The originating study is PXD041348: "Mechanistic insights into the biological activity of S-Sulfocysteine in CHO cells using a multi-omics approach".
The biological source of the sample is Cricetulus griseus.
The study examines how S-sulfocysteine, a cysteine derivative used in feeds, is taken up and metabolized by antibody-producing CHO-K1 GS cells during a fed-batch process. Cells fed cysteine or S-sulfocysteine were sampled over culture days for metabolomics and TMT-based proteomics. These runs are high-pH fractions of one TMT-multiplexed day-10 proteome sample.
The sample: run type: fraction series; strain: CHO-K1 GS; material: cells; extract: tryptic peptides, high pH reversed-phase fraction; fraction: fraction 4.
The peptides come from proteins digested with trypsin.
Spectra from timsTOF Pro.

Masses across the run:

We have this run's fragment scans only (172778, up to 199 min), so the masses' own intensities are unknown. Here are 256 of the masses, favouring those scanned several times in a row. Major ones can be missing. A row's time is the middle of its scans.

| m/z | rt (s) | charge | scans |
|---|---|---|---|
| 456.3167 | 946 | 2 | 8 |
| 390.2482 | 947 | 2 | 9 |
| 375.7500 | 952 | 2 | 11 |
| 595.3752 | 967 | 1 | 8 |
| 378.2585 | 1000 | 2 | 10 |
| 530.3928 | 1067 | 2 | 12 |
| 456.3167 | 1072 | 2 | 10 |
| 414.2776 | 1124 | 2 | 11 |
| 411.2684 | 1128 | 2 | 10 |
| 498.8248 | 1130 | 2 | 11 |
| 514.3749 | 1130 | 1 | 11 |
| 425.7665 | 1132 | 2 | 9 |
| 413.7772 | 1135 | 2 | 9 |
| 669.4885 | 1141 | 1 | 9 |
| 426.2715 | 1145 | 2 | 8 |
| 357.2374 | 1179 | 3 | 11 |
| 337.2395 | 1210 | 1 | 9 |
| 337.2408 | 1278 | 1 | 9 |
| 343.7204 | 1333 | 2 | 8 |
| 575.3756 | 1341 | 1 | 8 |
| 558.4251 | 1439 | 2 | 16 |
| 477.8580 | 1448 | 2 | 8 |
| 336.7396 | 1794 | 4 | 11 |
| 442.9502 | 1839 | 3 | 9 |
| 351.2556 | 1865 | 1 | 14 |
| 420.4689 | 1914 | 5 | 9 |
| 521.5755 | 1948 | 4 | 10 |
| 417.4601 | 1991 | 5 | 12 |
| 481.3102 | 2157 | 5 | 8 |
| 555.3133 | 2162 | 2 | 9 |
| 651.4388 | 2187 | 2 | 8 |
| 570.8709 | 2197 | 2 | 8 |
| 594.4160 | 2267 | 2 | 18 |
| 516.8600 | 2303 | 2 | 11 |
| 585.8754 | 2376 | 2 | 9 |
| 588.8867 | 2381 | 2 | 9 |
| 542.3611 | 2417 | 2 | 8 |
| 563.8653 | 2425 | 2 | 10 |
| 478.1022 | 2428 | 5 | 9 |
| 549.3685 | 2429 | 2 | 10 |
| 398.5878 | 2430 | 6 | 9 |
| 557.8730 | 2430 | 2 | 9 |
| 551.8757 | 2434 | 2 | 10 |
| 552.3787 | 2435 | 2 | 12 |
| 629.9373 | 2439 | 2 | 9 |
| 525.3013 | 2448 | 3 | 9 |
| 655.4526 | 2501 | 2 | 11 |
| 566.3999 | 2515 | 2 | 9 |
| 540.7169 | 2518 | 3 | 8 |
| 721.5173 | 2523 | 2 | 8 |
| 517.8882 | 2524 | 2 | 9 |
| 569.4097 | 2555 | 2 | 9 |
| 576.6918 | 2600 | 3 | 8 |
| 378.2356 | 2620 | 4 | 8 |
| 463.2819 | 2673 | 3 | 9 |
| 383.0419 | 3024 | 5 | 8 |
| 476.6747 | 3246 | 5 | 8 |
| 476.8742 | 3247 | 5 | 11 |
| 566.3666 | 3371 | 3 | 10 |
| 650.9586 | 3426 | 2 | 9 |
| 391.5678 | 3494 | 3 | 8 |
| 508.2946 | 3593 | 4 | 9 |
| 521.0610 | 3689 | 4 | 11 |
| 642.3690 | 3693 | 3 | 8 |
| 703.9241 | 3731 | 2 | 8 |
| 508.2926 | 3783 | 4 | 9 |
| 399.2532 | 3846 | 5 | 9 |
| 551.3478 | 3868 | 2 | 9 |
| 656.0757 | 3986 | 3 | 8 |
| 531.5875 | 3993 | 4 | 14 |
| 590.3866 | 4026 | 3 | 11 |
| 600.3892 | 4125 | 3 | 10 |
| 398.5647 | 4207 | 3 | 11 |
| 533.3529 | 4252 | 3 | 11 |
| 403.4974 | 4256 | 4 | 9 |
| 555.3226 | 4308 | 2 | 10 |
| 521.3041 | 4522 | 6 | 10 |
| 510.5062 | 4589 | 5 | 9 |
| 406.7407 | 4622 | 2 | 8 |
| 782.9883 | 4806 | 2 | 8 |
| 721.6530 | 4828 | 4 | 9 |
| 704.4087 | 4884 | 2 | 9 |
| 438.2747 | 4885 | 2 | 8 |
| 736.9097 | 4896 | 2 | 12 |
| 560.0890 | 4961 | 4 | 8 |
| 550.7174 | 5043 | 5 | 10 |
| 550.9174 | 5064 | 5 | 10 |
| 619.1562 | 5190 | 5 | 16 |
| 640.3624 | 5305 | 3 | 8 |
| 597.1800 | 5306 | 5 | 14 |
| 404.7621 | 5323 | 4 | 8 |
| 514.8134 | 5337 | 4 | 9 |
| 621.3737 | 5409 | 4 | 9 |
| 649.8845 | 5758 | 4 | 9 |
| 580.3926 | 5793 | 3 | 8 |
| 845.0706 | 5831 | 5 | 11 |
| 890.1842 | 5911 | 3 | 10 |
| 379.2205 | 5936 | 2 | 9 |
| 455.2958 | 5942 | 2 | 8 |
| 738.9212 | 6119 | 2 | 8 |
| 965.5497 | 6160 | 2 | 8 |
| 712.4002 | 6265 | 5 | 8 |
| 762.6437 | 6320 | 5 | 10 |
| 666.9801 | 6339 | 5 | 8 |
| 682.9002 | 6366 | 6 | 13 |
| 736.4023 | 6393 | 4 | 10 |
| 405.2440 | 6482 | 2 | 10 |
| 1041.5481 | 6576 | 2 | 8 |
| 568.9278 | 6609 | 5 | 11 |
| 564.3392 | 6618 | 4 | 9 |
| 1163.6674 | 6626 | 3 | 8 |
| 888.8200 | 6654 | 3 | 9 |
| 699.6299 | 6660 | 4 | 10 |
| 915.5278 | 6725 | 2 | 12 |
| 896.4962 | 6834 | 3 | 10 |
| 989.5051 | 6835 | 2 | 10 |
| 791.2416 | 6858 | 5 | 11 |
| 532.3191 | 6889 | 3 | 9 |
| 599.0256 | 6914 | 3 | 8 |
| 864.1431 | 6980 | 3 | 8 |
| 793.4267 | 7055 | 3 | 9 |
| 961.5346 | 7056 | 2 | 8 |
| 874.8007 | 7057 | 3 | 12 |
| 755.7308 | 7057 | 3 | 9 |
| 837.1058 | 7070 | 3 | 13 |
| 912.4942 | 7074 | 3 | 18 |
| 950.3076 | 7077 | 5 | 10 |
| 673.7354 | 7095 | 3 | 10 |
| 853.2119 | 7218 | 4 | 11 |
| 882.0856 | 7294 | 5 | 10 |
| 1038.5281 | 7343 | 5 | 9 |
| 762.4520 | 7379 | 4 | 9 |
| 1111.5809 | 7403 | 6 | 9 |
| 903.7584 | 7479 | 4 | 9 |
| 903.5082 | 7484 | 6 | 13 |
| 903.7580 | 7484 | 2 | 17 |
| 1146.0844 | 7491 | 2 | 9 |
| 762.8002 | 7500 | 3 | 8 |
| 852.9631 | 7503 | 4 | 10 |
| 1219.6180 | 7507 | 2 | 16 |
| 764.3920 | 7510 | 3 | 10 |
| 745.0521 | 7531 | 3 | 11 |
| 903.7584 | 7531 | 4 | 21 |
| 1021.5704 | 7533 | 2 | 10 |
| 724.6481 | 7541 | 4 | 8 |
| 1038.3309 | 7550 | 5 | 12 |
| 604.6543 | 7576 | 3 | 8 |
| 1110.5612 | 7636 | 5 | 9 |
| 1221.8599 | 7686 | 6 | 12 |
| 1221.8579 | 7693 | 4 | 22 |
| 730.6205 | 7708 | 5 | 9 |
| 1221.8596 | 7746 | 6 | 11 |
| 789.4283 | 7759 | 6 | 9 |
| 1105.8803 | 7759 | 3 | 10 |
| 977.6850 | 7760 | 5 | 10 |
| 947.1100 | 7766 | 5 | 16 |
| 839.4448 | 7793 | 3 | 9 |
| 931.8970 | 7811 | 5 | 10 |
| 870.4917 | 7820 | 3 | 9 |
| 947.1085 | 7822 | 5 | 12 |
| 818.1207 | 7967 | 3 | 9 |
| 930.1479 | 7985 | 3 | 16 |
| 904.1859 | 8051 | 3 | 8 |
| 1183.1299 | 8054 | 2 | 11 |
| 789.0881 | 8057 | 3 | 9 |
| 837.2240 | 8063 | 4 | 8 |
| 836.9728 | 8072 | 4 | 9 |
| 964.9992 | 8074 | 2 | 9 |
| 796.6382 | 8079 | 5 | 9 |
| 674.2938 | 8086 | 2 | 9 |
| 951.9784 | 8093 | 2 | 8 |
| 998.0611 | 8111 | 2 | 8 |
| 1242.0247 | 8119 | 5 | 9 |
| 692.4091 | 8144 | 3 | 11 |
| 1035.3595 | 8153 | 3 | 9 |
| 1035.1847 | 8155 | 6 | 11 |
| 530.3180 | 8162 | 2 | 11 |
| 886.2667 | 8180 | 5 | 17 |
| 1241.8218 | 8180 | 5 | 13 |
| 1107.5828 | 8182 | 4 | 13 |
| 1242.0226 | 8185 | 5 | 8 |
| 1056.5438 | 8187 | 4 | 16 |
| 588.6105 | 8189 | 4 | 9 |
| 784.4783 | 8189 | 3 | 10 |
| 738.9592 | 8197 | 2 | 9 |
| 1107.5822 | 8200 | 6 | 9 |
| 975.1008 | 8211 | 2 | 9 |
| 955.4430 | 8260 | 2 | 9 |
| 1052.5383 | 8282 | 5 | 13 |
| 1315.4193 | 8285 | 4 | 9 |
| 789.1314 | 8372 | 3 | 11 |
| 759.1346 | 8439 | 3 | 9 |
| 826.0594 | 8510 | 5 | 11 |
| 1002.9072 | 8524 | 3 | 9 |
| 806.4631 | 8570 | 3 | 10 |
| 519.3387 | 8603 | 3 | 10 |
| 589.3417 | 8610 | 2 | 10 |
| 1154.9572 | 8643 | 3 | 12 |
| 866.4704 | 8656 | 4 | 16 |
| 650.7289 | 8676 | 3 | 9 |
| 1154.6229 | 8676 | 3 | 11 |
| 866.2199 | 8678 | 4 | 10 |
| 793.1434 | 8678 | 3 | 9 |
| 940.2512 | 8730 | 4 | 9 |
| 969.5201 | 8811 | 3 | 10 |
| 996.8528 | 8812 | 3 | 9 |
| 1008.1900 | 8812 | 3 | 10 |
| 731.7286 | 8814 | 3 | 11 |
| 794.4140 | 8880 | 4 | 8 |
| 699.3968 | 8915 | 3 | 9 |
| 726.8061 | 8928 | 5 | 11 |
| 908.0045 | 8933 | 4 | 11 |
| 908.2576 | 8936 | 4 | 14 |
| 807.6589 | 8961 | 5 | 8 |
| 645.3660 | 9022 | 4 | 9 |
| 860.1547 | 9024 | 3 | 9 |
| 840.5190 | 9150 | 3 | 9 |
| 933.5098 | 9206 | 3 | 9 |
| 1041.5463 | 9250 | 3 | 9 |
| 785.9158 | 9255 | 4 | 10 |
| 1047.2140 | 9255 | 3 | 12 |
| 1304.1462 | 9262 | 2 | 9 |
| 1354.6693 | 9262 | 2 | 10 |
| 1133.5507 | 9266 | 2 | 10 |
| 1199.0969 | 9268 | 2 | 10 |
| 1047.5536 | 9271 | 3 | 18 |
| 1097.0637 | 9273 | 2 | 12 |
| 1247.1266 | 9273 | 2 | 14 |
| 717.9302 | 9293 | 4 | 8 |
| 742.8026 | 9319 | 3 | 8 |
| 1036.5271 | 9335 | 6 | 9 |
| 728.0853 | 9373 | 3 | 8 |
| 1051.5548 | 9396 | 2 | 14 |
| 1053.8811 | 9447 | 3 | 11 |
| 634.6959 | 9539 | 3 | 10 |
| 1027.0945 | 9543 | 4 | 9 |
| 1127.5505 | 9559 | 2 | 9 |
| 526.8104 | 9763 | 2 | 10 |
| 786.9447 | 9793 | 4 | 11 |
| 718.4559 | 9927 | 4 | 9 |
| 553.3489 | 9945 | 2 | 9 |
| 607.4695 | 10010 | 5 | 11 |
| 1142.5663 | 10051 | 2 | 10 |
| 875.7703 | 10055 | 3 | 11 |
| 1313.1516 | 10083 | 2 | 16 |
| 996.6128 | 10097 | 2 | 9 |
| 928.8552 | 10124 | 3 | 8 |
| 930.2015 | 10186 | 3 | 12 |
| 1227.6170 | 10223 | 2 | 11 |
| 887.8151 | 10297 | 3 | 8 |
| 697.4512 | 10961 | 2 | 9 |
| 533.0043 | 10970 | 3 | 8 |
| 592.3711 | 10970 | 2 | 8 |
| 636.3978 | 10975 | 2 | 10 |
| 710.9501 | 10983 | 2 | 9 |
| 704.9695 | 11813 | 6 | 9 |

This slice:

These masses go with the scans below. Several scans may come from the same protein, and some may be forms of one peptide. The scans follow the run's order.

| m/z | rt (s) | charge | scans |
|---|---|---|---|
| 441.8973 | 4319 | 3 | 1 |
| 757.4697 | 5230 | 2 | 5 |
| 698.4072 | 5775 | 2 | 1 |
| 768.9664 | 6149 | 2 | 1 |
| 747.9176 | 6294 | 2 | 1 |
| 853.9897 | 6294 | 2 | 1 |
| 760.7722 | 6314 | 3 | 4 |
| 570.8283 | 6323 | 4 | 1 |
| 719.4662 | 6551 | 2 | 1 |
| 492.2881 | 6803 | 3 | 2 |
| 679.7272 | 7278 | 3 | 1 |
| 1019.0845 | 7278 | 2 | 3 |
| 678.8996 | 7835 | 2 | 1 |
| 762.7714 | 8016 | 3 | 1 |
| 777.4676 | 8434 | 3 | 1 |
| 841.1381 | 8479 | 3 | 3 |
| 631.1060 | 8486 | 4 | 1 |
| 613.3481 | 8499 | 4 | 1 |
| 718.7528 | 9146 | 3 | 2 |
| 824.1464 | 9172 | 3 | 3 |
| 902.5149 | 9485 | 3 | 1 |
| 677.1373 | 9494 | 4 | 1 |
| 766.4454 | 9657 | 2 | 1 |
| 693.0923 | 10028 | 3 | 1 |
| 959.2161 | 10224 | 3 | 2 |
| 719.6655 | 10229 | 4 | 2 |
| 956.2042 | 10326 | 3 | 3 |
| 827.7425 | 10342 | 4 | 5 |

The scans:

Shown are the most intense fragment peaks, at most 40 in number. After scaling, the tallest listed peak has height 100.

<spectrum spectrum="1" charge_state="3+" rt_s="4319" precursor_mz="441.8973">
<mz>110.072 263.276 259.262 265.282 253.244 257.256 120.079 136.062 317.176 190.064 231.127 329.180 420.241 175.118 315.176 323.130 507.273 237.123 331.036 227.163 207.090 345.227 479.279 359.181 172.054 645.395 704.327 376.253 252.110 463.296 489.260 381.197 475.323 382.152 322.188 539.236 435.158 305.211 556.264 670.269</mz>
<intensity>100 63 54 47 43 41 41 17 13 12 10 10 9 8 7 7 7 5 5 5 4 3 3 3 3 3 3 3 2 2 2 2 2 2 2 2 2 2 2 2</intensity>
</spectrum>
Best candidate: [+304.2071]-DSIMNHFR
How sure: strong
Protein: Peroxisomal carnitine O-octanoyltransferase (H671_1g3423, A0A061IKE6)
Marked peaks: immonium H at 110.072, immonium F at 120.079, b1 at 420.241, y1 at 175.118, b2 at 507.273, a2 at 479.279, y5 at 704.327, b2-H2O at 489.260, y2 at 322.188, y4-NH3 at 556.264

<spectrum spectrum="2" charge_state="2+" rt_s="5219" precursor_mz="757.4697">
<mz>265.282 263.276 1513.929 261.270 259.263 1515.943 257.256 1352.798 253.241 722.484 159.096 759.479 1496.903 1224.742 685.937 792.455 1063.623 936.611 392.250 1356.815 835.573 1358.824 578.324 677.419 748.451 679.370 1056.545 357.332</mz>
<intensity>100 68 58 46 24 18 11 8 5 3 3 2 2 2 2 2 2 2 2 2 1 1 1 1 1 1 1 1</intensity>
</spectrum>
Best candidate: [+304.2071]-LC[+57.0215]TLASLK[+304.2071]
How sure: moderate
Protein: Iodothyronine deiodinase (Dio3, A0A9J7HVL1), if the peptide is right
Marked peaks: precursor at 1513.929, y4 at 722.484, b4 at 792.455, b7 at 1063.623, y6 at 936.611, y5 at 835.573, b2 at 578.324, precursor-H2O++ at 748.451, b3 at 679.370

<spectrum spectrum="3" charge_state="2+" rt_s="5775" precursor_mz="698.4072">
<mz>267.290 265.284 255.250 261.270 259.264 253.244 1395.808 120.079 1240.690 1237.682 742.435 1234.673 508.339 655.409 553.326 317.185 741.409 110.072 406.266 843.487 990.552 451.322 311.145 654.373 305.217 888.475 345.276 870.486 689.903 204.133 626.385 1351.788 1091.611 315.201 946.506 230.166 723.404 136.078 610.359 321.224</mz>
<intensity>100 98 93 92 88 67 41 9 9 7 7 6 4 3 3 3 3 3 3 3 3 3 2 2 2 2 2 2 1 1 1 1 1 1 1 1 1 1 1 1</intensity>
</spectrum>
Best candidate: [+304.2071]-TFTSFGK[+304.2071]
How sure: strong
Protein: Peroxisomal carnitine O-octanoyltransferase (H671_1g3423, A0A061IKE6)
Marked peaks: precursor at 1395.808, immonium F at 120.079, y4 at 742.435, y2 at 508.339, y3 at 655.409, b2 at 553.326, b4 at 741.409, b1 at 406.266, y5 at 843.487, y6 at 990.552, y1 at 451.322, b3 at 654.373, b5 at 888.475, precursor-NH3++ at 689.903, a3 at 626.385, b4-H2O at 723.404

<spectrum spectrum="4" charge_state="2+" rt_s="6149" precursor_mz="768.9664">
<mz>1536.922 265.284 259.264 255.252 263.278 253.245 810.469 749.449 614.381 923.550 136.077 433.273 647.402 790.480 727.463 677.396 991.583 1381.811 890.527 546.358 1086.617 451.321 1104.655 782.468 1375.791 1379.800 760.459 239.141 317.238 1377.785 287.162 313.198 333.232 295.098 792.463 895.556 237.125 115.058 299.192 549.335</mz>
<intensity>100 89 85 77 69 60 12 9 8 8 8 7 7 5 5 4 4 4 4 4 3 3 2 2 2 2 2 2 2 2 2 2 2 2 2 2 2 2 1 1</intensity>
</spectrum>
Best candidate: [+304.2071]-QLTYIYK[+304.2071]
How sure: strong
Protein: Peroxisomal carnitine O-octanoyltransferase (H671_1g3423, A0A061IKE6)
Marked peaks: precursor at 1536.922, b4 at 810.469, y2 at 614.381, b5 at 923.550, immonium Y at 136.077, b1 at 433.273, b3 at 647.402, y3 at 727.463, y5 at 991.583, y4 at 890.527, b2 at 546.358, b6 at 1086.617, y1 at 451.321, y6 at 1104.655, a4 at 782.468, precursor-NH3++ at 760.459, b4-H2O at 792.463, a5 at 895.556

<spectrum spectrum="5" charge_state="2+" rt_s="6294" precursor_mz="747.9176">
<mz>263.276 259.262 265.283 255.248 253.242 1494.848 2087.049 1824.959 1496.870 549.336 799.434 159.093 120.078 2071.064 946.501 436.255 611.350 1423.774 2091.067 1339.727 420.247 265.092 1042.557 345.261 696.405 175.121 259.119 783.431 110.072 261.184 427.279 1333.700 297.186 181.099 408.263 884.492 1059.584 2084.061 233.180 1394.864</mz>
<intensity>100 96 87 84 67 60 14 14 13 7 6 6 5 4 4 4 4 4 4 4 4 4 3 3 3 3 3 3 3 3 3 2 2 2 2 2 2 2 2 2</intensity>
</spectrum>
Best candidate: [+304.2071]-MLFSTC[+57.0215]K[+304.2071]
How sure: strong
Protein: Peroxisomal carnitine O-octanoyltransferase (H671_1g3423, A0A061IKE6)
Marked peaks: b2 at 549.336, y4 at 799.434, immonium F at 120.078, y5 at 946.501, b1 at 436.255, y2 at 611.350, y6-NH3 at 1042.557, b3 at 696.405, b4 at 783.431, a1 at 408.263, b5 at 884.492, y6 at 1059.584

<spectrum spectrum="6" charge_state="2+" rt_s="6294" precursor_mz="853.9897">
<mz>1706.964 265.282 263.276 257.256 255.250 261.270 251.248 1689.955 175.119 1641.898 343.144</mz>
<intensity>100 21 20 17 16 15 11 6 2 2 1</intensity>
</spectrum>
Best candidate: [+304.2071]-SVVNGSINTVLGSR
How sure: weak
Protein: Perilipin (Plin2, G3IKA3), if the peptide is right
Marked peaks: precursor at 1706.964, y1 at 175.119

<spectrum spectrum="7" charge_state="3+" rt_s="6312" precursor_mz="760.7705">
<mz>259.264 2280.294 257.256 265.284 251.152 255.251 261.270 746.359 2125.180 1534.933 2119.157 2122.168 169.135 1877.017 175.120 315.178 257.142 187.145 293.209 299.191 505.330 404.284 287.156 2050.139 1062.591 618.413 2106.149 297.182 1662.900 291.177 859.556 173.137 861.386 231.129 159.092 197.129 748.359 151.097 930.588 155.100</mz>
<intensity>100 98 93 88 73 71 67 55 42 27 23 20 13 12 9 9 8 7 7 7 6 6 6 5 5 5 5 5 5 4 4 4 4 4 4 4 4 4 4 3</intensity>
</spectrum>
Best candidate: [+304.2071]-VTIAGLAGK[+304.2071]DPVQC[+57.0215]SR
How sure: very strong
Protein: protein deglycase (Park7, G3IEU2)
Marked peaks: precursor at 2280.294, y6 at 746.359, b10 at 1534.933, y15 at 1877.017, y1 at 175.120, b2 at 505.330, b1 at 404.284, b3 at 618.413, b15 at 2106.149, y13 at 1662.900, b6 at 859.556, y7 at 861.386, b7 at 930.588

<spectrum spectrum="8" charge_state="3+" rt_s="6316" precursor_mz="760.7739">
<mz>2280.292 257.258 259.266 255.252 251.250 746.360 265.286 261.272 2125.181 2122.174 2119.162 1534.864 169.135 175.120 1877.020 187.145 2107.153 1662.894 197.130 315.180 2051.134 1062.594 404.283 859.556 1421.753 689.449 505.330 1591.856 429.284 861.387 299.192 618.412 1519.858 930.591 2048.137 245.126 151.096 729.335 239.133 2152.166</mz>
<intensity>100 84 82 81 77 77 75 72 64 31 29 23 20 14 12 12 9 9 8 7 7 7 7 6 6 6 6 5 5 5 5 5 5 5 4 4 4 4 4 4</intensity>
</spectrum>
The same precursor as scan 7 and at about the same time. Recurring here: scan 7's b3, b6, b7, y1, y6, y7, y13 and y15.
Best candidate: [+304.2071]-VTIAGLAGK[+304.2071]DPVQC[+57.0215]SR
How sure: very strong
Protein: protein deglycase (Park7, G3IEU2)
Marked peaks: precursor at 2280.292, y6 at 746.360, y1 at 175.120, y15 at 1877.020, y13 at 1662.894, b1 at 404.283, b6 at 859.556, y10 at 1421.753, b4 at 689.449, b2 at 505.330, y12 at 1591.856, y7 at 861.387, b3 at 618.412, b7 at 930.591, y2-NH3 at 245.126, y6-NH3 at 729.335

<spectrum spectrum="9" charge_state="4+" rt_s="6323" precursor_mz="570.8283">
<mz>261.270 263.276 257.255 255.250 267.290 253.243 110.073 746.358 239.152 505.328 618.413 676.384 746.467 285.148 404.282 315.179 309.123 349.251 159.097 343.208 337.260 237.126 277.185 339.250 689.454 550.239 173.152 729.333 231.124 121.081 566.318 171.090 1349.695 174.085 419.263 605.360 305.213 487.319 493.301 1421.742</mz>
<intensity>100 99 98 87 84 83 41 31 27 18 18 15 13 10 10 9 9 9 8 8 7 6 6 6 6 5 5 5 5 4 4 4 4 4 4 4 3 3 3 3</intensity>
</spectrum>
The same neutral mass as scan 7, in a different charge state and at about the same time. Shared peaks include scan 7's b1, b2, b3 and y6.
Best candidate: [+304.2071]-VTIAGLAGK[+304.2071]DPVQC[+57.0215]SR
How sure: strong
Protein: protein deglycase (Park7, G3IEU2)
Marked peaks: y6 at 746.358, b2 at 505.328, b3 at 618.413, b5 at 746.467, b1 at 404.282, b4 at 689.454, y4 at 550.239, y6-NH3 at 729.333, cleaved tag at 305.213, b2-H2O at 487.319, y10 at 1421.742

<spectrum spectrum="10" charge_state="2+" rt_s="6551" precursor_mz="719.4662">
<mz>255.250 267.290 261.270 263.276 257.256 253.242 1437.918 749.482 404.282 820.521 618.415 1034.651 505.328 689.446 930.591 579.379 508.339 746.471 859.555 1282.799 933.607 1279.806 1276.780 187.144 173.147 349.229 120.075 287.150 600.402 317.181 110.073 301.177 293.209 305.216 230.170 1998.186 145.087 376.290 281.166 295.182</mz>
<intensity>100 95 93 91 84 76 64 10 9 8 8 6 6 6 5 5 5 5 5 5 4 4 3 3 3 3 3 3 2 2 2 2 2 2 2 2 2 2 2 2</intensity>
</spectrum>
Relative to scan 9, the neutral mass is about 842.37 Da lighter. Recurring here: scan 9's b1, b2, b3, b4 and b5. Moved by the same mass: that scan's y10 to 579.379 (y3 here).
Best candidate: [+304.2071]-VTIAGLAGK[+304.2071]
How sure: strong
Protein: protein deglycase (Park7, G3IEU2)
Marked peaks: precursor at 1437.918, y5 at 749.482, b1 at 404.282, y6 at 820.521, b3 at 618.415, y8 at 1034.651, b2 at 505.328, b4 at 689.446, b7 at 930.591, y3 at 579.379, y2 at 508.339, b5 at 746.471, b6 at 859.555, y7 at 933.607, b3-H2O at 600.402, cleaved tag at 305.216, a1 at 376.290

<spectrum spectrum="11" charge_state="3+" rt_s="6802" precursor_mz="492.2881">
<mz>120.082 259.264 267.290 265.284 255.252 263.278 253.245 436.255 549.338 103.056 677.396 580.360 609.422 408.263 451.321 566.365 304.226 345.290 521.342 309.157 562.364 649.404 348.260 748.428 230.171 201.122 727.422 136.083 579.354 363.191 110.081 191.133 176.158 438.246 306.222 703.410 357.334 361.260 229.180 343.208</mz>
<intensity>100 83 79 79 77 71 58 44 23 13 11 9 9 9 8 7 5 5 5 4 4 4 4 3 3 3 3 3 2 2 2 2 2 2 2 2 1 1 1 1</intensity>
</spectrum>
Best candidate: [+304.2071]-MLQAFEK[+304.2071]
How sure: very strong
Protein: Peroxisomal carnitine O-octanoyltransferase (H671_1g3423, A0A061IKE6)
Marked peaks: immonium F at 120.082, b1 at 436.255, b2 at 549.338, b3 at 677.396, y2 at 580.360, a1 at 408.263, y1 at 451.321, a2 at 521.342, a3 at 649.404, b4 at 748.428, y3 at 727.422

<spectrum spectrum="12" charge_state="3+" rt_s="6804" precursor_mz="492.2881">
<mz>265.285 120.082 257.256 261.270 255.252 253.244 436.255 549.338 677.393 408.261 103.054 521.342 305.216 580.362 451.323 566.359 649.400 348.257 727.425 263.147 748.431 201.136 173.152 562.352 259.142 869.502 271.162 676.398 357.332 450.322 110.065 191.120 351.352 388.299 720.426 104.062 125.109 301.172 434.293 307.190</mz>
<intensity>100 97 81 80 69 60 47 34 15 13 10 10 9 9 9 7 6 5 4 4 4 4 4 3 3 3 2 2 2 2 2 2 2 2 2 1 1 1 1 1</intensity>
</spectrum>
Same precursor as scan 11 and at about the same time. The peaks in common include scan 11's b1, b2, b3, b4, y1, y2 and y3.
Best candidate: [+304.2071]-MLQAFEK[+304.2071]
How sure: very strong
Protein: Peroxisomal carnitine O-octanoyltransferase (H671_1g3423, A0A061IKE6)
Marked peaks: immonium F at 120.082, b1 at 436.255, b2 at 549.338, b3 at 677.393, a1 at 408.261, a2 at 521.342, cleaved tag at 305.216, y2 at 580.362, y1 at 451.323, a3 at 649.400, y3 at 727.425, b4 at 748.431, y2-H2O at 562.352, y1-NH3 at 434.293

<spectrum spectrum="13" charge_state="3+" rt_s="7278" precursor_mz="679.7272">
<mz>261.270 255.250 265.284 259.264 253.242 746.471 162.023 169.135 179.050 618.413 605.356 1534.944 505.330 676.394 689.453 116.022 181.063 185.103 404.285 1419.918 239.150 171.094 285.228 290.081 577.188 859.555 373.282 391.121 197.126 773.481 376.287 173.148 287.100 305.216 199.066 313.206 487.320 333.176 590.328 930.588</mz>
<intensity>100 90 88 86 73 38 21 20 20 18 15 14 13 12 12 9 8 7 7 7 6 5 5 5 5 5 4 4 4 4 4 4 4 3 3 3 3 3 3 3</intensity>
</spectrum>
Relative to scan 9, the neutral mass is about 243.12 Da lighter. The peaks in common include scan 9's b1, b2, b3, b4 and b5.
Best candidate: [+304.2071]-VTIAGLAGK[+304.2071]DPVQC[+57.0215]
How sure: very strong
Protein: protein deglycase (Park7, G3IEU2)
Marked peaks: b5 at 746.471, y1 at 179.050, b3 at 618.413, b10 at 1534.944, b2 at 505.330, b4 at 689.453, b1 at 404.285, b9 at 1419.918, y2-NH3 at 290.081, b6 at 859.555, a1 at 376.287, cleaved tag at 305.216, b2-H2O at 487.320, b7 at 930.588

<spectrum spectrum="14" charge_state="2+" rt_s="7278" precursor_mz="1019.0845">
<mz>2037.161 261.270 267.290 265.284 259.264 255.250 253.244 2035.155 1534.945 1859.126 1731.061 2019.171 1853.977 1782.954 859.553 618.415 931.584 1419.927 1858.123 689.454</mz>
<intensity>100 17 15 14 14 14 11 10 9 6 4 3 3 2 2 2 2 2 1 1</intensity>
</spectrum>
Same neutral mass as scan 13, at another charge and at about the same time. The peaks in common include scan 13's b3, b4, b6, b9 and b10.
Best candidate: [+304.2071]-VTIAGLAGK[+304.2071]DPVQC[+57.0215]
How sure: strong
Protein: protein deglycase (Park7, G3IEU2)
Marked peaks: precursor at 2037.161, b10 at 1534.945, b13 at 1859.126, b12 at 1731.061, b6 at 859.553, b3 at 618.415, b9 at 1419.927, b4 at 689.454

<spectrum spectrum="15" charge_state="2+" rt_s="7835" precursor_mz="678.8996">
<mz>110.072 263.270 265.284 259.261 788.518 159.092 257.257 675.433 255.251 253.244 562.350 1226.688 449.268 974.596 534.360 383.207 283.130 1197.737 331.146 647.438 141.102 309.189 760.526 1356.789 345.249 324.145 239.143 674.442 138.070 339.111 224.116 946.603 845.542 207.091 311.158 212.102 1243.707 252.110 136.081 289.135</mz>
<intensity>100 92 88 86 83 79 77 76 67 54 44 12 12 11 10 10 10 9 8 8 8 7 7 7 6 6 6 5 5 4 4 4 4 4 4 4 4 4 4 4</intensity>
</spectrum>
Best candidate: [+304.2071]-GSIILWHNL
How sure: strong
Protein: Peroxisomal carnitine O-octanoyltransferase (H671_1g3423, A0A061IKE6)
Marked peaks: immonium H at 110.072, b5 at 788.518, immonium W at 159.092, b4 at 675.433, b3 at 562.350, b2 at 449.268, b6 at 974.596, a3 at 534.360, y3 at 383.207, a4 at 647.438, a5 at 760.526, precursor at 1356.789, int. WH at 324.145, a6 at 946.603, int. HN at 252.110

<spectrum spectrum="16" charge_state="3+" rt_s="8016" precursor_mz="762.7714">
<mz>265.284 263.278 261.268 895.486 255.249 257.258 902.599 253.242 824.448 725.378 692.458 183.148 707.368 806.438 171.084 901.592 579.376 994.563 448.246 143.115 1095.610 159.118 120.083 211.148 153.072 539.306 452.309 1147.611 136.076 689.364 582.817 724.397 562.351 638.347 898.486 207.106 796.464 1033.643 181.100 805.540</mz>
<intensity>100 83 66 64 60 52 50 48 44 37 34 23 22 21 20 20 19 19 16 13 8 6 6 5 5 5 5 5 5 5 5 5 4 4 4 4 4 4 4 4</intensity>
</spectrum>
Best candidate: [+304.2071]-TMTSVAVTSAMPIIQK[+304.2071]
How sure: very strong
Protein: Perilipin (Plin2, G3IKA3)
Marked peaks: b6 at 895.486, y5 at 902.599, b5 at 824.448, b4 at 725.378, y3 at 692.458, b4-H2O at 707.368, b5-H2O at 806.438, y2 at 579.376, b7 at 994.563, b8 at 1095.610, y2-NH3 at 562.351, b3 at 638.347, y6 at 1033.643, y4 at 805.540

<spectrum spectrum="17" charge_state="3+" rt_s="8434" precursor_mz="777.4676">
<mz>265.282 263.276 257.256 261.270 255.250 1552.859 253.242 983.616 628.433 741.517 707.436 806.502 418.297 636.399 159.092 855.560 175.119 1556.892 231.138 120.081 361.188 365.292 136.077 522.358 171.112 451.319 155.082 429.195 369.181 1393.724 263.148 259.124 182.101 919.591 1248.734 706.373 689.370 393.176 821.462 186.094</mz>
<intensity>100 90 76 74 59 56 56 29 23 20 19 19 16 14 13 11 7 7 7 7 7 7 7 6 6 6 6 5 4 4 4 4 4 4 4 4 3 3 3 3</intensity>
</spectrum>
Best candidate: [+304.2071]-LPILNQPTTEIVANAK[+304.2071]
How sure: very strong
Protein: Perilipin (Plin2, G3IKA3)
Marked peaks: b6 at 983.616, b3 at 628.433, b4 at 741.517, y4 at 707.436, y5 at 806.502, b1 at 418.297, y3 at 636.399, b5 at 855.560, y2 at 522.358, y1 at 451.319, int. PTTE at 429.195, y6 at 919.591

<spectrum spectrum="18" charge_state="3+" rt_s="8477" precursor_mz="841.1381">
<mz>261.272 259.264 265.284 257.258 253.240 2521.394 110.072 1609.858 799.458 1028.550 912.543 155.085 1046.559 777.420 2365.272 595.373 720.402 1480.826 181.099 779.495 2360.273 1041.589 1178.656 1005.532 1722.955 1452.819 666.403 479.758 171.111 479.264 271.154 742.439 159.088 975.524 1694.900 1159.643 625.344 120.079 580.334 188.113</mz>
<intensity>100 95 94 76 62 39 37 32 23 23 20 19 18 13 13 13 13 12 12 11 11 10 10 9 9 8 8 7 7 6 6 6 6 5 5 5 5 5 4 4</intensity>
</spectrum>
Best candidate: [+304.2071]-AIC[+57.0215]AGPTALLAHEIGFGSK[+304.2071]
How sure: very strong
Protein: protein deglycase (Park7, G3IEU2)
Marked peaks: precursor at 2521.394, immonium H at 110.072, b13 at 1609.858, y5 at 799.458, b8-H2O at 1028.550, y6 at 912.543, b8 at 1046.559, b5 at 777.420, y3 at 595.373, b4 at 720.402, b12 at 1480.826, y7 at 1041.589, y8 at 1178.656, b14 at 1722.955, a12 at 1452.819, y4 at 742.439, b7 at 975.524, b9 at 1159.643, y9++ at 625.344, immonium F at 120.079

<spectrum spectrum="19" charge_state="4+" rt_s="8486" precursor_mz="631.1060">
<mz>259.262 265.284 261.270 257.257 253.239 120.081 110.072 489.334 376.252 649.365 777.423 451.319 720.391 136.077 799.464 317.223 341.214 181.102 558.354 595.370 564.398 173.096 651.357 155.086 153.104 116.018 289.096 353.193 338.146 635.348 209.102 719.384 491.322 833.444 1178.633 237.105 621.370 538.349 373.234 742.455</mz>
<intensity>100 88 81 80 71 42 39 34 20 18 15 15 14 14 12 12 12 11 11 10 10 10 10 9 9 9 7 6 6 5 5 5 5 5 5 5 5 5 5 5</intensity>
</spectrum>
The same neutral mass as scan 18, at another charge and at about the same time. Shared peaks include scan 18's b4, b5, y3, y4, y5 and y8.
Best candidate: [+304.2071]-AIC[+57.0215]AGPTALLAHEIGFGSK[+304.2071]
How sure: very strong
Protein: protein deglycase (Park7, G3IEU2)
Marked peaks: immonium F at 120.081, immonium H at 110.072, b2 at 489.334, b1 at 376.252, b3 at 649.365, b5 at 777.423, y1 at 451.319, b4 at 720.391, y5 at 799.464, y3 at 595.370, int. C[+57.0215]AG at 289.096, int. AHE at 338.146, y8 at 1178.633, a3 at 621.370, y2 at 538.349, y4 at 742.455

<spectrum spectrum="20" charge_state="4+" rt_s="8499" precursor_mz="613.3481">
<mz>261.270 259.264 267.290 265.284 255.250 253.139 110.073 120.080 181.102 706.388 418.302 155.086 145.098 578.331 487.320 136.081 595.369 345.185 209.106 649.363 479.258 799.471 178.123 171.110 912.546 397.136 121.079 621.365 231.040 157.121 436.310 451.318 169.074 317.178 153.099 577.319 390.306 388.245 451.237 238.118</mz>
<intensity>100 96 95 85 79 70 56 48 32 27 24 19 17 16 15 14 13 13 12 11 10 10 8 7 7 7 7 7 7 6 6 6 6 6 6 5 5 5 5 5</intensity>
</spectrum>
Relative to scan 18, this peptide measures about 71.03 Da lighter. The peaks in common include scan 18's y3, y5 and y6. Moved by the same mass: scan 18's b4 to 649.363 (b3 here), b5 to 706.388 (b4 here).
Best candidate: [+304.2071]-IC[+57.0215]AGPTALLAHEIGFGSK[+304.2071]
How sure: strong
Protein: protein deglycase (Park7, G3IEU2)
Marked peaks: immonium H at 110.073, immonium F at 120.080, b4 at 706.388, b1 at 418.302, b2 at 578.331, y3 at 595.369, b3 at 649.363, y5 at 799.471, y6 at 912.546, a3 at 621.365, y1 at 451.318, a1 at 390.306

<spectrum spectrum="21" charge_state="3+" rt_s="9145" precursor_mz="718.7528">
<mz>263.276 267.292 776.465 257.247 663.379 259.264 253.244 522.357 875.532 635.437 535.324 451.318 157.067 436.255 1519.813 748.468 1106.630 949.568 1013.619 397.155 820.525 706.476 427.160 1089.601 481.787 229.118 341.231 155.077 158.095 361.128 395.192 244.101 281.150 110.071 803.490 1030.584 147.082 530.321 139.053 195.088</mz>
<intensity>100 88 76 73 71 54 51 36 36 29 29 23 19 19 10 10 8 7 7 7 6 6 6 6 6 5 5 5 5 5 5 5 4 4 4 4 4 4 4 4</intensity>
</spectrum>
Best candidate: [+304.2071]-MVQLVSSGVENALAK[+304.2071]
How sure: very strong
Protein: Perilipin (Plin2, G3IKA3)
Marked peaks: b4 at 776.465, b3 at 663.379, y2 at 522.357, b5 at 875.532, y3 at 635.437, b2 at 535.324, y1 at 451.318, b1 at 436.255, b12 at 1519.813, a4 at 748.468, b8 at 1106.630, y6 at 949.568, y5 at 820.525, y4 at 706.476, b8-NH3 at 1089.601, int. VE at 229.118, y5-NH3 at 803.490

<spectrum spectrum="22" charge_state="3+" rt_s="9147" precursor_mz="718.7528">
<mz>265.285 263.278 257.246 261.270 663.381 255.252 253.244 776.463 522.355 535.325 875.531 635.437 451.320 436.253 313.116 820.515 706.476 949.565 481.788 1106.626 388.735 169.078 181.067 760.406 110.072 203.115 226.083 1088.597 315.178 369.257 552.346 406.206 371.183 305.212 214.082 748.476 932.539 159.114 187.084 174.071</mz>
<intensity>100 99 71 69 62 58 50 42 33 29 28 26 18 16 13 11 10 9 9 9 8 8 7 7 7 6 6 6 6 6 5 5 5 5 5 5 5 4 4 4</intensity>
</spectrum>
Same precursor as scan 21 and at about the same time. Shared peaks include scan 21's b5, b8, y1, y2, y3, y4, y5 and y6.
Best candidate: [+304.2071]-MVQLVSSGVENALAK[+304.2071]
How sure: very strong
Protein: Perilipin (Plin2, G3IKA3)
Marked peaks: b3 at 663.381, b4 at 776.463, y2 at 522.355, b2 at 535.325, b5 at 875.531, y3 at 635.437, y1 at 451.320, b1 at 436.253, y5 at 820.515, y4 at 706.476, y6 at 949.565, b8 at 1106.626, b8-H2O at 1088.597, cleaved tag at 305.212, y6-NH3 at 932.539

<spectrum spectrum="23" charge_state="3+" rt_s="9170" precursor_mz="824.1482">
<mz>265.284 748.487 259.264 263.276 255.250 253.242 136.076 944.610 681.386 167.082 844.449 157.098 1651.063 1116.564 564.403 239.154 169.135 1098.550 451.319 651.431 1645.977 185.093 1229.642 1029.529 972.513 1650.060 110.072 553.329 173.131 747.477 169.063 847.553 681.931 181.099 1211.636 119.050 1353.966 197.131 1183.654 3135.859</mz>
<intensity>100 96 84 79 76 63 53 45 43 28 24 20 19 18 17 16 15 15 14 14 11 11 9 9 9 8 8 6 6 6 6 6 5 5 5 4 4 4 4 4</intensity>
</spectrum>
Best candidate: [+304.2071]-TFQYQGSLPSLPVPSLK[+304.2071]
How sure: very strong
Protein: Peroxisomal carnitine O-octanoyltransferase (H671_1g3423, A0A061IKE6)
Marked peaks: y4 at 748.487, immonium Y at 136.076, y6 at 944.610, b3 at 681.386, b4 at 844.449, b7 at 1116.564, y2 at 564.403, b7-H2O at 1098.550, y1 at 451.319, y3 at 651.431, b8 at 1229.642, b6 at 1029.529, b5 at 972.513, b2 at 553.329, y5 at 847.553, b8-H2O at 1211.636

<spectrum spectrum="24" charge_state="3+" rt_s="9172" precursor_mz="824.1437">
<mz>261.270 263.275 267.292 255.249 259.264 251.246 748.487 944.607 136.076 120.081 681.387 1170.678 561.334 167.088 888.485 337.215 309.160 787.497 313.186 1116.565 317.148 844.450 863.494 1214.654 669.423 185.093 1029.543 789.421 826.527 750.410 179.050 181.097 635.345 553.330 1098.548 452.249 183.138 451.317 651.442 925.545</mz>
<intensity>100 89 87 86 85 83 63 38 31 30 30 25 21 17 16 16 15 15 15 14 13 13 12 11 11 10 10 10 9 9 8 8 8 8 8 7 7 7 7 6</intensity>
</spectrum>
Same precursor as scan 23 and at about the same time. Shared peaks include scan 23's b2, b3, b4, b7, y1, y4 and y6.
Best candidate: [+304.2071]-TFQYQGSLPSLPVPSLK[+304.2071]
How sure: very strong
Protein: Peroxisomal carnitine O-octanoyltransferase (H671_1g3423, A0A061IKE6)
Marked peaks: y4 at 748.487, y6 at 944.607, immonium Y at 136.076, immonium F at 120.081, b3 at 681.387, b7 at 1116.565, b4 at 844.450, y10-NH3++ at 669.423, b2 at 553.330, b7-H2O at 1098.548, y1 at 451.317

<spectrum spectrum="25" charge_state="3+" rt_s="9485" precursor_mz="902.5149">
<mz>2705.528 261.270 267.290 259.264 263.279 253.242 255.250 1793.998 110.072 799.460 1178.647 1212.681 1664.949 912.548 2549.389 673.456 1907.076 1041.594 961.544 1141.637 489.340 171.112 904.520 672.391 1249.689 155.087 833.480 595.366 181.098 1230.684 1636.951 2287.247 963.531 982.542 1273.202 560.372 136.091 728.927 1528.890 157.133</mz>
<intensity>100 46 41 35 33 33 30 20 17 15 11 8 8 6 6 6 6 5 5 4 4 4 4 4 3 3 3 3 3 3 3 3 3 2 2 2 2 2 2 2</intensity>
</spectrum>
Against scan 19, this peptide measures about 184.13 Da heavier. Shared peaks include that scan's y3, y5 and y8. Shifted by that mass: scan 19's b1 to 560.372 (b3 here), b2 to 673.456 (b4 here), b3 to 833.480 (b5 here), b4 to 904.520 (b6 here), b5 to 961.544 (b7 here).
Best candidate: [+304.2071]-IAAIC[+57.0215]AGPTALLAHEIGFGSK[+304.2071]
How sure: very strong
Protein: protein deglycase (Park7, G3IEU2)
Marked peaks: precursor at 2705.528, b15 at 1793.998, immonium H at 110.072, y5 at 799.460, y8 at 1178.647, b10-H2O at 1212.681, b14 at 1664.949, y6 at 912.548, b4 at 673.456, b16 at 1907.076, y7 at 1041.594, b7 at 961.544, b9-H2O at 1141.637, b2 at 489.340, b6 at 904.520, y9 at 1249.689, b5 at 833.480, y3 at 595.366, b10 at 1230.684, a14 at 1636.951, b17++ at 982.542, b3 at 560.372, y12-H2O at 1528.890

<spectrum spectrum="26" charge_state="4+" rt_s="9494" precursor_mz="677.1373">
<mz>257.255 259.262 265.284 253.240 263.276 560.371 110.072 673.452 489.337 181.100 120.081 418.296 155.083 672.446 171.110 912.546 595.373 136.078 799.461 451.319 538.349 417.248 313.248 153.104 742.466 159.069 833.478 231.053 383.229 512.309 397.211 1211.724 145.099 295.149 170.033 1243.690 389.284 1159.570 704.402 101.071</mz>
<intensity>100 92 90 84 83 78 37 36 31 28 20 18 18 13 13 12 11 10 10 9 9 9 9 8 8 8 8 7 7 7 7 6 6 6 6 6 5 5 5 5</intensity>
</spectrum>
Same neutral mass as scan 25, in a different charge state and at about the same time. The peaks in common include scan 25's b2, b3, b4, b5, y3, y5 and y6.
Best candidate: [+304.2071]-IAAIC[+57.0215]AGPTALLAHEIGFGSK[+304.2071]
How sure: very strong
Protein: protein deglycase (Park7, G3IEU2)
Marked peaks: b3 at 560.371, immonium H at 110.072, b4 at 673.452, b2 at 489.337, immonium F at 120.081, b1 at 418.296, y6 at 912.546, y3 at 595.373, y5 at 799.461, y1 at 451.319, y2 at 538.349, b5 at 833.478, int. PTAL at 383.229

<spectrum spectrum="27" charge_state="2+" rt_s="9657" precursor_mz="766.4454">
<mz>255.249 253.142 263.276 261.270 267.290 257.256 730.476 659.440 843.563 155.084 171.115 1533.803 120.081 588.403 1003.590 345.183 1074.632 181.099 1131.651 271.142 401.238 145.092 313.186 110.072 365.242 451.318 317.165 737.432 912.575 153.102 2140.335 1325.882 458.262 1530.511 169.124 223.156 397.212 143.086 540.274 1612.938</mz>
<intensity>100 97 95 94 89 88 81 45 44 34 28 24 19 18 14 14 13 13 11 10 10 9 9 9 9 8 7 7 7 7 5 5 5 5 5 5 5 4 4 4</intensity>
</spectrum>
Best candidate: [+304.2071]-GLIAAIC[+57.0215]AGPTAL
How sure: very strong
Protein: protein deglycase (Park7, G3IEU2)
Marked peaks: b5 at 730.476, b4 at 659.440, b6 at 843.563, b3 at 588.403, b7 at 1003.590, b8 at 1074.632, b9 at 1131.651, y4 at 401.238, y5 at 458.262

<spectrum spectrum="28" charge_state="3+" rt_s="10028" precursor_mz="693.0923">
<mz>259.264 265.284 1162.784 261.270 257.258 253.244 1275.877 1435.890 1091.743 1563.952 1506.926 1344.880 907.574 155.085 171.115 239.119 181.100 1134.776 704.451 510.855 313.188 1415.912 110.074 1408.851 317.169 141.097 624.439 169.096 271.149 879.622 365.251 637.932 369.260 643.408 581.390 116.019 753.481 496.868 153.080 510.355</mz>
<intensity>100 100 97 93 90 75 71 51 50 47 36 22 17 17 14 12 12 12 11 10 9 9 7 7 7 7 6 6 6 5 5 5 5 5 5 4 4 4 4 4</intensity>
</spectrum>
Best candidate: [+304.2071]-K[+304.2071]GLIAAIC[+57.0215]AGPTALL
How sure: very strong
Protein: protein deglycase (Park7, G3IEU2)
Marked peaks: b6 at 1162.784, b7 at 1275.877, b8 at 1435.890, b5 at 1091.743, b10 at 1563.952, b9 at 1506.926, a6 at 1134.776, b4++ at 510.855, a3 at 879.622, b1++ at 369.260

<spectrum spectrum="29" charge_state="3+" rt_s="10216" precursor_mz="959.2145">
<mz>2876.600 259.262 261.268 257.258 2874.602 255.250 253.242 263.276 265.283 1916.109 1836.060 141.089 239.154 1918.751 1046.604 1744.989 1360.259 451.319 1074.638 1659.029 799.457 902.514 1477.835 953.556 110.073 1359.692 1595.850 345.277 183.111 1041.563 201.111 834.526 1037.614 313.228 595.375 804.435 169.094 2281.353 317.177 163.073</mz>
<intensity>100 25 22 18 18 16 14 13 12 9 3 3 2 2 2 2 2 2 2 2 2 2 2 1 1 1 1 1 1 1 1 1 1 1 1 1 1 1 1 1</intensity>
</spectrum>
Relative to scan 25, this peptide measures about 170.10 Da heavier. Recurring here: that scan's y3 and y5. Shifted by that mass: scan 25's b6 to 1074.638 (b8 here).
Best candidate: [+304.2071]-GLIAAIC[+57.0215]AGPTALLAHEIGFGSK[+304.2071]
How sure: weak
Protein: protein deglycase (Park7, G3IEU2), if the peptide is right
Marked peaks: y14 at 1744.989, y1 at 451.319, b8 at 1074.638, y5 at 799.457, precursor-NH3+++ at 953.556, immonium H at 110.073, y3 at 595.375

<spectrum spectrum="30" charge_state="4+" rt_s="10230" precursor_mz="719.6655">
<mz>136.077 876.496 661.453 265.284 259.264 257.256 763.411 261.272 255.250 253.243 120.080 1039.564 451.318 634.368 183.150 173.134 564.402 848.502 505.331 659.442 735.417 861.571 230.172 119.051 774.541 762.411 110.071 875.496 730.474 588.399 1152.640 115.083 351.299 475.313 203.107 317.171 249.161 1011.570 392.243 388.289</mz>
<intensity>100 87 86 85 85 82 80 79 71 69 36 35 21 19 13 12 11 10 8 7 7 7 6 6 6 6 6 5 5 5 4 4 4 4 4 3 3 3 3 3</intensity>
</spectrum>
Against scan 26, the neutral mass is about 170.11 Da heavier. Recurring here: that scan's y1. Moved by the same mass: scan 26's b1 to 588.399 (b3 here), b2 to 659.442 (b4 here), b3 to 730.474 (b5 here).
Best candidate: [+304.2071]-GLIAAIC[+57.0215]AGPTALLAHEIGFGSK[+304.2071]
How sure: weak
Protein: protein deglycase (Park7, G3IEU2), if the peptide is right
Marked peaks: y20+++ at 763.411, immonium F at 120.080, y1 at 451.318, b4 at 659.442, immonium H at 110.071, b5 at 730.474, b3 at 588.399, b2 at 475.313

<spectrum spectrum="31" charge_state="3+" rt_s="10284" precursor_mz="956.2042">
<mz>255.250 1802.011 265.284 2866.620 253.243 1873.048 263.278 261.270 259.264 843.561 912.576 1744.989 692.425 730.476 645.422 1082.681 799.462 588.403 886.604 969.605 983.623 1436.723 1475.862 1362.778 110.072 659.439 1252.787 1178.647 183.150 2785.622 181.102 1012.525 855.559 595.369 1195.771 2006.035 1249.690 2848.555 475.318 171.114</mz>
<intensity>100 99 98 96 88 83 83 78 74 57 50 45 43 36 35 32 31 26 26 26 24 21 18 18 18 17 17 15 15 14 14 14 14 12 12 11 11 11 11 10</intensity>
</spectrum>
Compared with scan 25, the neutral mass is about 161.07 Da heavier. Recurring here: scan 25's y3, y5, y8 and y9.
Best candidate: [+304.2071]-GLIAAIC[+47.9847]AGPTALLAHEIGFGSK[+304.2071]
How sure: strong
Protein: protein deglycase (Park7, G3IEU2)
Marked peaks: y15 at 1802.011, y16 at 1873.048, b6 at 843.561, y14 at 1744.989, b5 at 730.476, y5 at 799.462, b3 at 588.403, y11 at 1475.862, y10 at 1362.778, immonium H at 110.072, b4 at 659.439, y8 at 1178.647, y17++ at 1012.525, y3 at 595.369, y17-H2O at 2006.035, y9 at 1249.690, b2 at 475.318

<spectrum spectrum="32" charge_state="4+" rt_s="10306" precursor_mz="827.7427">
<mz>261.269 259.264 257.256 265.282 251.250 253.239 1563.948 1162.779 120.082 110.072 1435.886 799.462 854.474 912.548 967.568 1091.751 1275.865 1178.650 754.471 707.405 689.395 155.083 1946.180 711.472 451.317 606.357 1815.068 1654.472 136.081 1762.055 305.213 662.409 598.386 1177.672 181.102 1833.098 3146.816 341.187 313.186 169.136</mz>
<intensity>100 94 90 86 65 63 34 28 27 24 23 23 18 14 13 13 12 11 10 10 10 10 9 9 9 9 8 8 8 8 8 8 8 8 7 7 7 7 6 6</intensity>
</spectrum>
Relative to scan 25, the neutral mass is about 602.42 Da heavier. The peaks in common include that scan's y5, y6 and y8. Shifted by that mass: that scan's b2 to 1091.751 (b5 here), b3 to 1162.779 (b6 here), b4 to 1275.865 (b7 here), b5 to 1435.886 (b8 here), b7 to 1563.948 (b10 here).
Best candidate: [+304.2071]-K[+304.2071]GLIAAIC[+57.0215]AGPTALLAHEIGFGSK[+304.2071]
How sure: very strong
Protein: protein deglycase (Park7, G3IEU2)
Marked peaks: b10 at 1563.948, b6 at 1162.779, immonium F at 120.082, immonium H at 110.072, b8 at 1435.886, y5 at 799.462, y6 at 912.548, b5 at 1091.751, b7 at 1275.865, y8 at 1178.650, b14 at 1946.180, y1 at 451.317, b13-H2O at 1815.068, precursor++ at 1654.472, b12 at 1762.055, cleaved tag at 305.213, b13 at 1833.098

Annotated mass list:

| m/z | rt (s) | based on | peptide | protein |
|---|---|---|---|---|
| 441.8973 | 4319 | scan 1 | [+304.2071]-DSIMNHFR | Peroxisomal carnitine O-octanoyltransferase (A0A061IKE6) |
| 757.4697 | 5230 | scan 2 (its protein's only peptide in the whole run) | [+304.2071]-LC[+57.0215]TLASLK[+304.2071] (uncertain) | Dio3, if the peptide is right (rests on one peptide) |
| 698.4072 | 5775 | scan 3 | [+304.2071]-TFTSFGK[+304.2071] | Peroxisomal carnitine O-octanoyltransferase (A0A061IKE6) |
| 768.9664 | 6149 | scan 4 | [+304.2071]-QLTYIYK[+304.2071] | Peroxisomal carnitine O-octanoyltransferase (A0A061IKE6) |
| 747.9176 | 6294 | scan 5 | [+304.2071]-MLFSTC[+57.0215]K[+304.2071] | Peroxisomal carnitine O-octanoyltransferase (A0A061IKE6) |
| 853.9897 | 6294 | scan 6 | [+304.2071]-SVVNGSINTVLGSR (uncertain) | Plin2, if the peptide is right |
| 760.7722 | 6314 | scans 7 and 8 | [+304.2071]-VTIAGLAGK[+304.2071]DPVQC[+57.0215]SR | Park7 |
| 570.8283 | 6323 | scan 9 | [+304.2071]-VTIAGLAGK[+304.2071]DPVQC[+57.0215]SR | Park7 |
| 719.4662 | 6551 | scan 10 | [+304.2071]-VTIAGLAGK[+304.2071] | Park7 |
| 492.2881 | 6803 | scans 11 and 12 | [+304.2071]-MLQAFEK[+304.2071] | Peroxisomal carnitine O-octanoyltransferase (A0A061IKE6) |
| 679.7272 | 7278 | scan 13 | [+304.2071]-VTIAGLAGK[+304.2071]DPVQC[+57.0215] | Park7 |
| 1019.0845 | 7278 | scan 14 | [+304.2071]-VTIAGLAGK[+304.2071]DPVQC[+57.0215] | Park7 |
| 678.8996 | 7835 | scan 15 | [+304.2071]-GSIILWHNL | Peroxisomal carnitine O-octanoyltransferase (A0A061IKE6) |
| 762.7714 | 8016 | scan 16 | [+304.2071]-TMTSVAVTSAMPIIQK[+304.2071] | Plin2 |
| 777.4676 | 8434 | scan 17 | [+304.2071]-LPILNQPTTEIVANAK[+304.2071] | Plin2 |
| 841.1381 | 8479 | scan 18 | [+304.2071]-AIC[+57.0215]AGPTALLAHEIGFGSK[+304.2071] | Park7 |
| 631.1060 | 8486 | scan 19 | [+304.2071]-AIC[+57.0215]AGPTALLAHEIGFGSK[+304.2071] | Park7 |
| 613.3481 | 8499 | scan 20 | [+304.2071]-IC[+57.0215]AGPTALLAHEIGFGSK[+304.2071] | Park7 |
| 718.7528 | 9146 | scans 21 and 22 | [+304.2071]-MVQLVSSGVENALAK[+304.2071] | Plin2 |
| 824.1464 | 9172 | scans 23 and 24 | [+304.2071]-TFQYQGSLPSLPVPSLK[+304.2071] | Peroxisomal carnitine O-octanoyltransferase (A0A061IKE6) |
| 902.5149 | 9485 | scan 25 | [+304.2071]-IAAIC[+57.0215]AGPTALLAHEIGFGSK[+304.2071] | Park7 |
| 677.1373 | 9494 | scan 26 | [+304.2071]-IAAIC[+57.0215]AGPTALLAHEIGFGSK[+304.2071] | Park7 |
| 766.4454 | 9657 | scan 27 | [+304.2071]-GLIAAIC[+57.0215]AGPTAL | Park7 |
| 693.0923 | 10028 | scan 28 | [+304.2071]-K[+304.2071]GLIAAIC[+57.0215]AGPTALL | Park7 |
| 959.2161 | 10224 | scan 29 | [+304.2071]-GLIAAIC[+57.0215]AGPTALLAHEIGFGSK[+304.2071] (uncertain) | Park7, if the peptide is right |
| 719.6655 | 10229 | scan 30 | [+304.2071]-GLIAAIC[+57.0215]AGPTALLAHEIGFGSK[+304.2071] (uncertain) | Park7, if the peptide is right |
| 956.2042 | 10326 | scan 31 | [+304.2071]-GLIAAIC[+47.9847]AGPTALLAHEIGFGSK[+304.2071] | Park7 |
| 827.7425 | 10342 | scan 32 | [+304.2071]-K[+304.2071]GLIAAIC[+57.0215]AGPTALLAHEIGFGSK[+304.2071] | Park7 |

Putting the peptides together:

- Scans 1, 3, 4, 5, 11, 12, 15, 23 and 24: 7 peptides of Peroxisomal carnitine O-octanoyltransferase (H671_1g3423, A0A061IKE6). These scans cover residues 143-159, 317-325, 353-359, 366-373, 412-418, 592-598 and 675-681 of its 804 residues.
- Scans 7, 8, 9, 10, 13, 14, 18, 19, 20, 25, 26, 27, 28, 31 and 32: 10 peptides of protein deglycase (Park7, G3IEU2). These scans cover residues 33-48 and 99-122 of its 189 residues. Scans 29 and 30 may belong here too.
- Scans 16, 17, 21 and 22: 3 peptides of Perilipin (Plin2, G3IKA3). These scans cover residues 56-71, 94-109 and 168-182 of its 432 residues. Scan 6 may belong here too.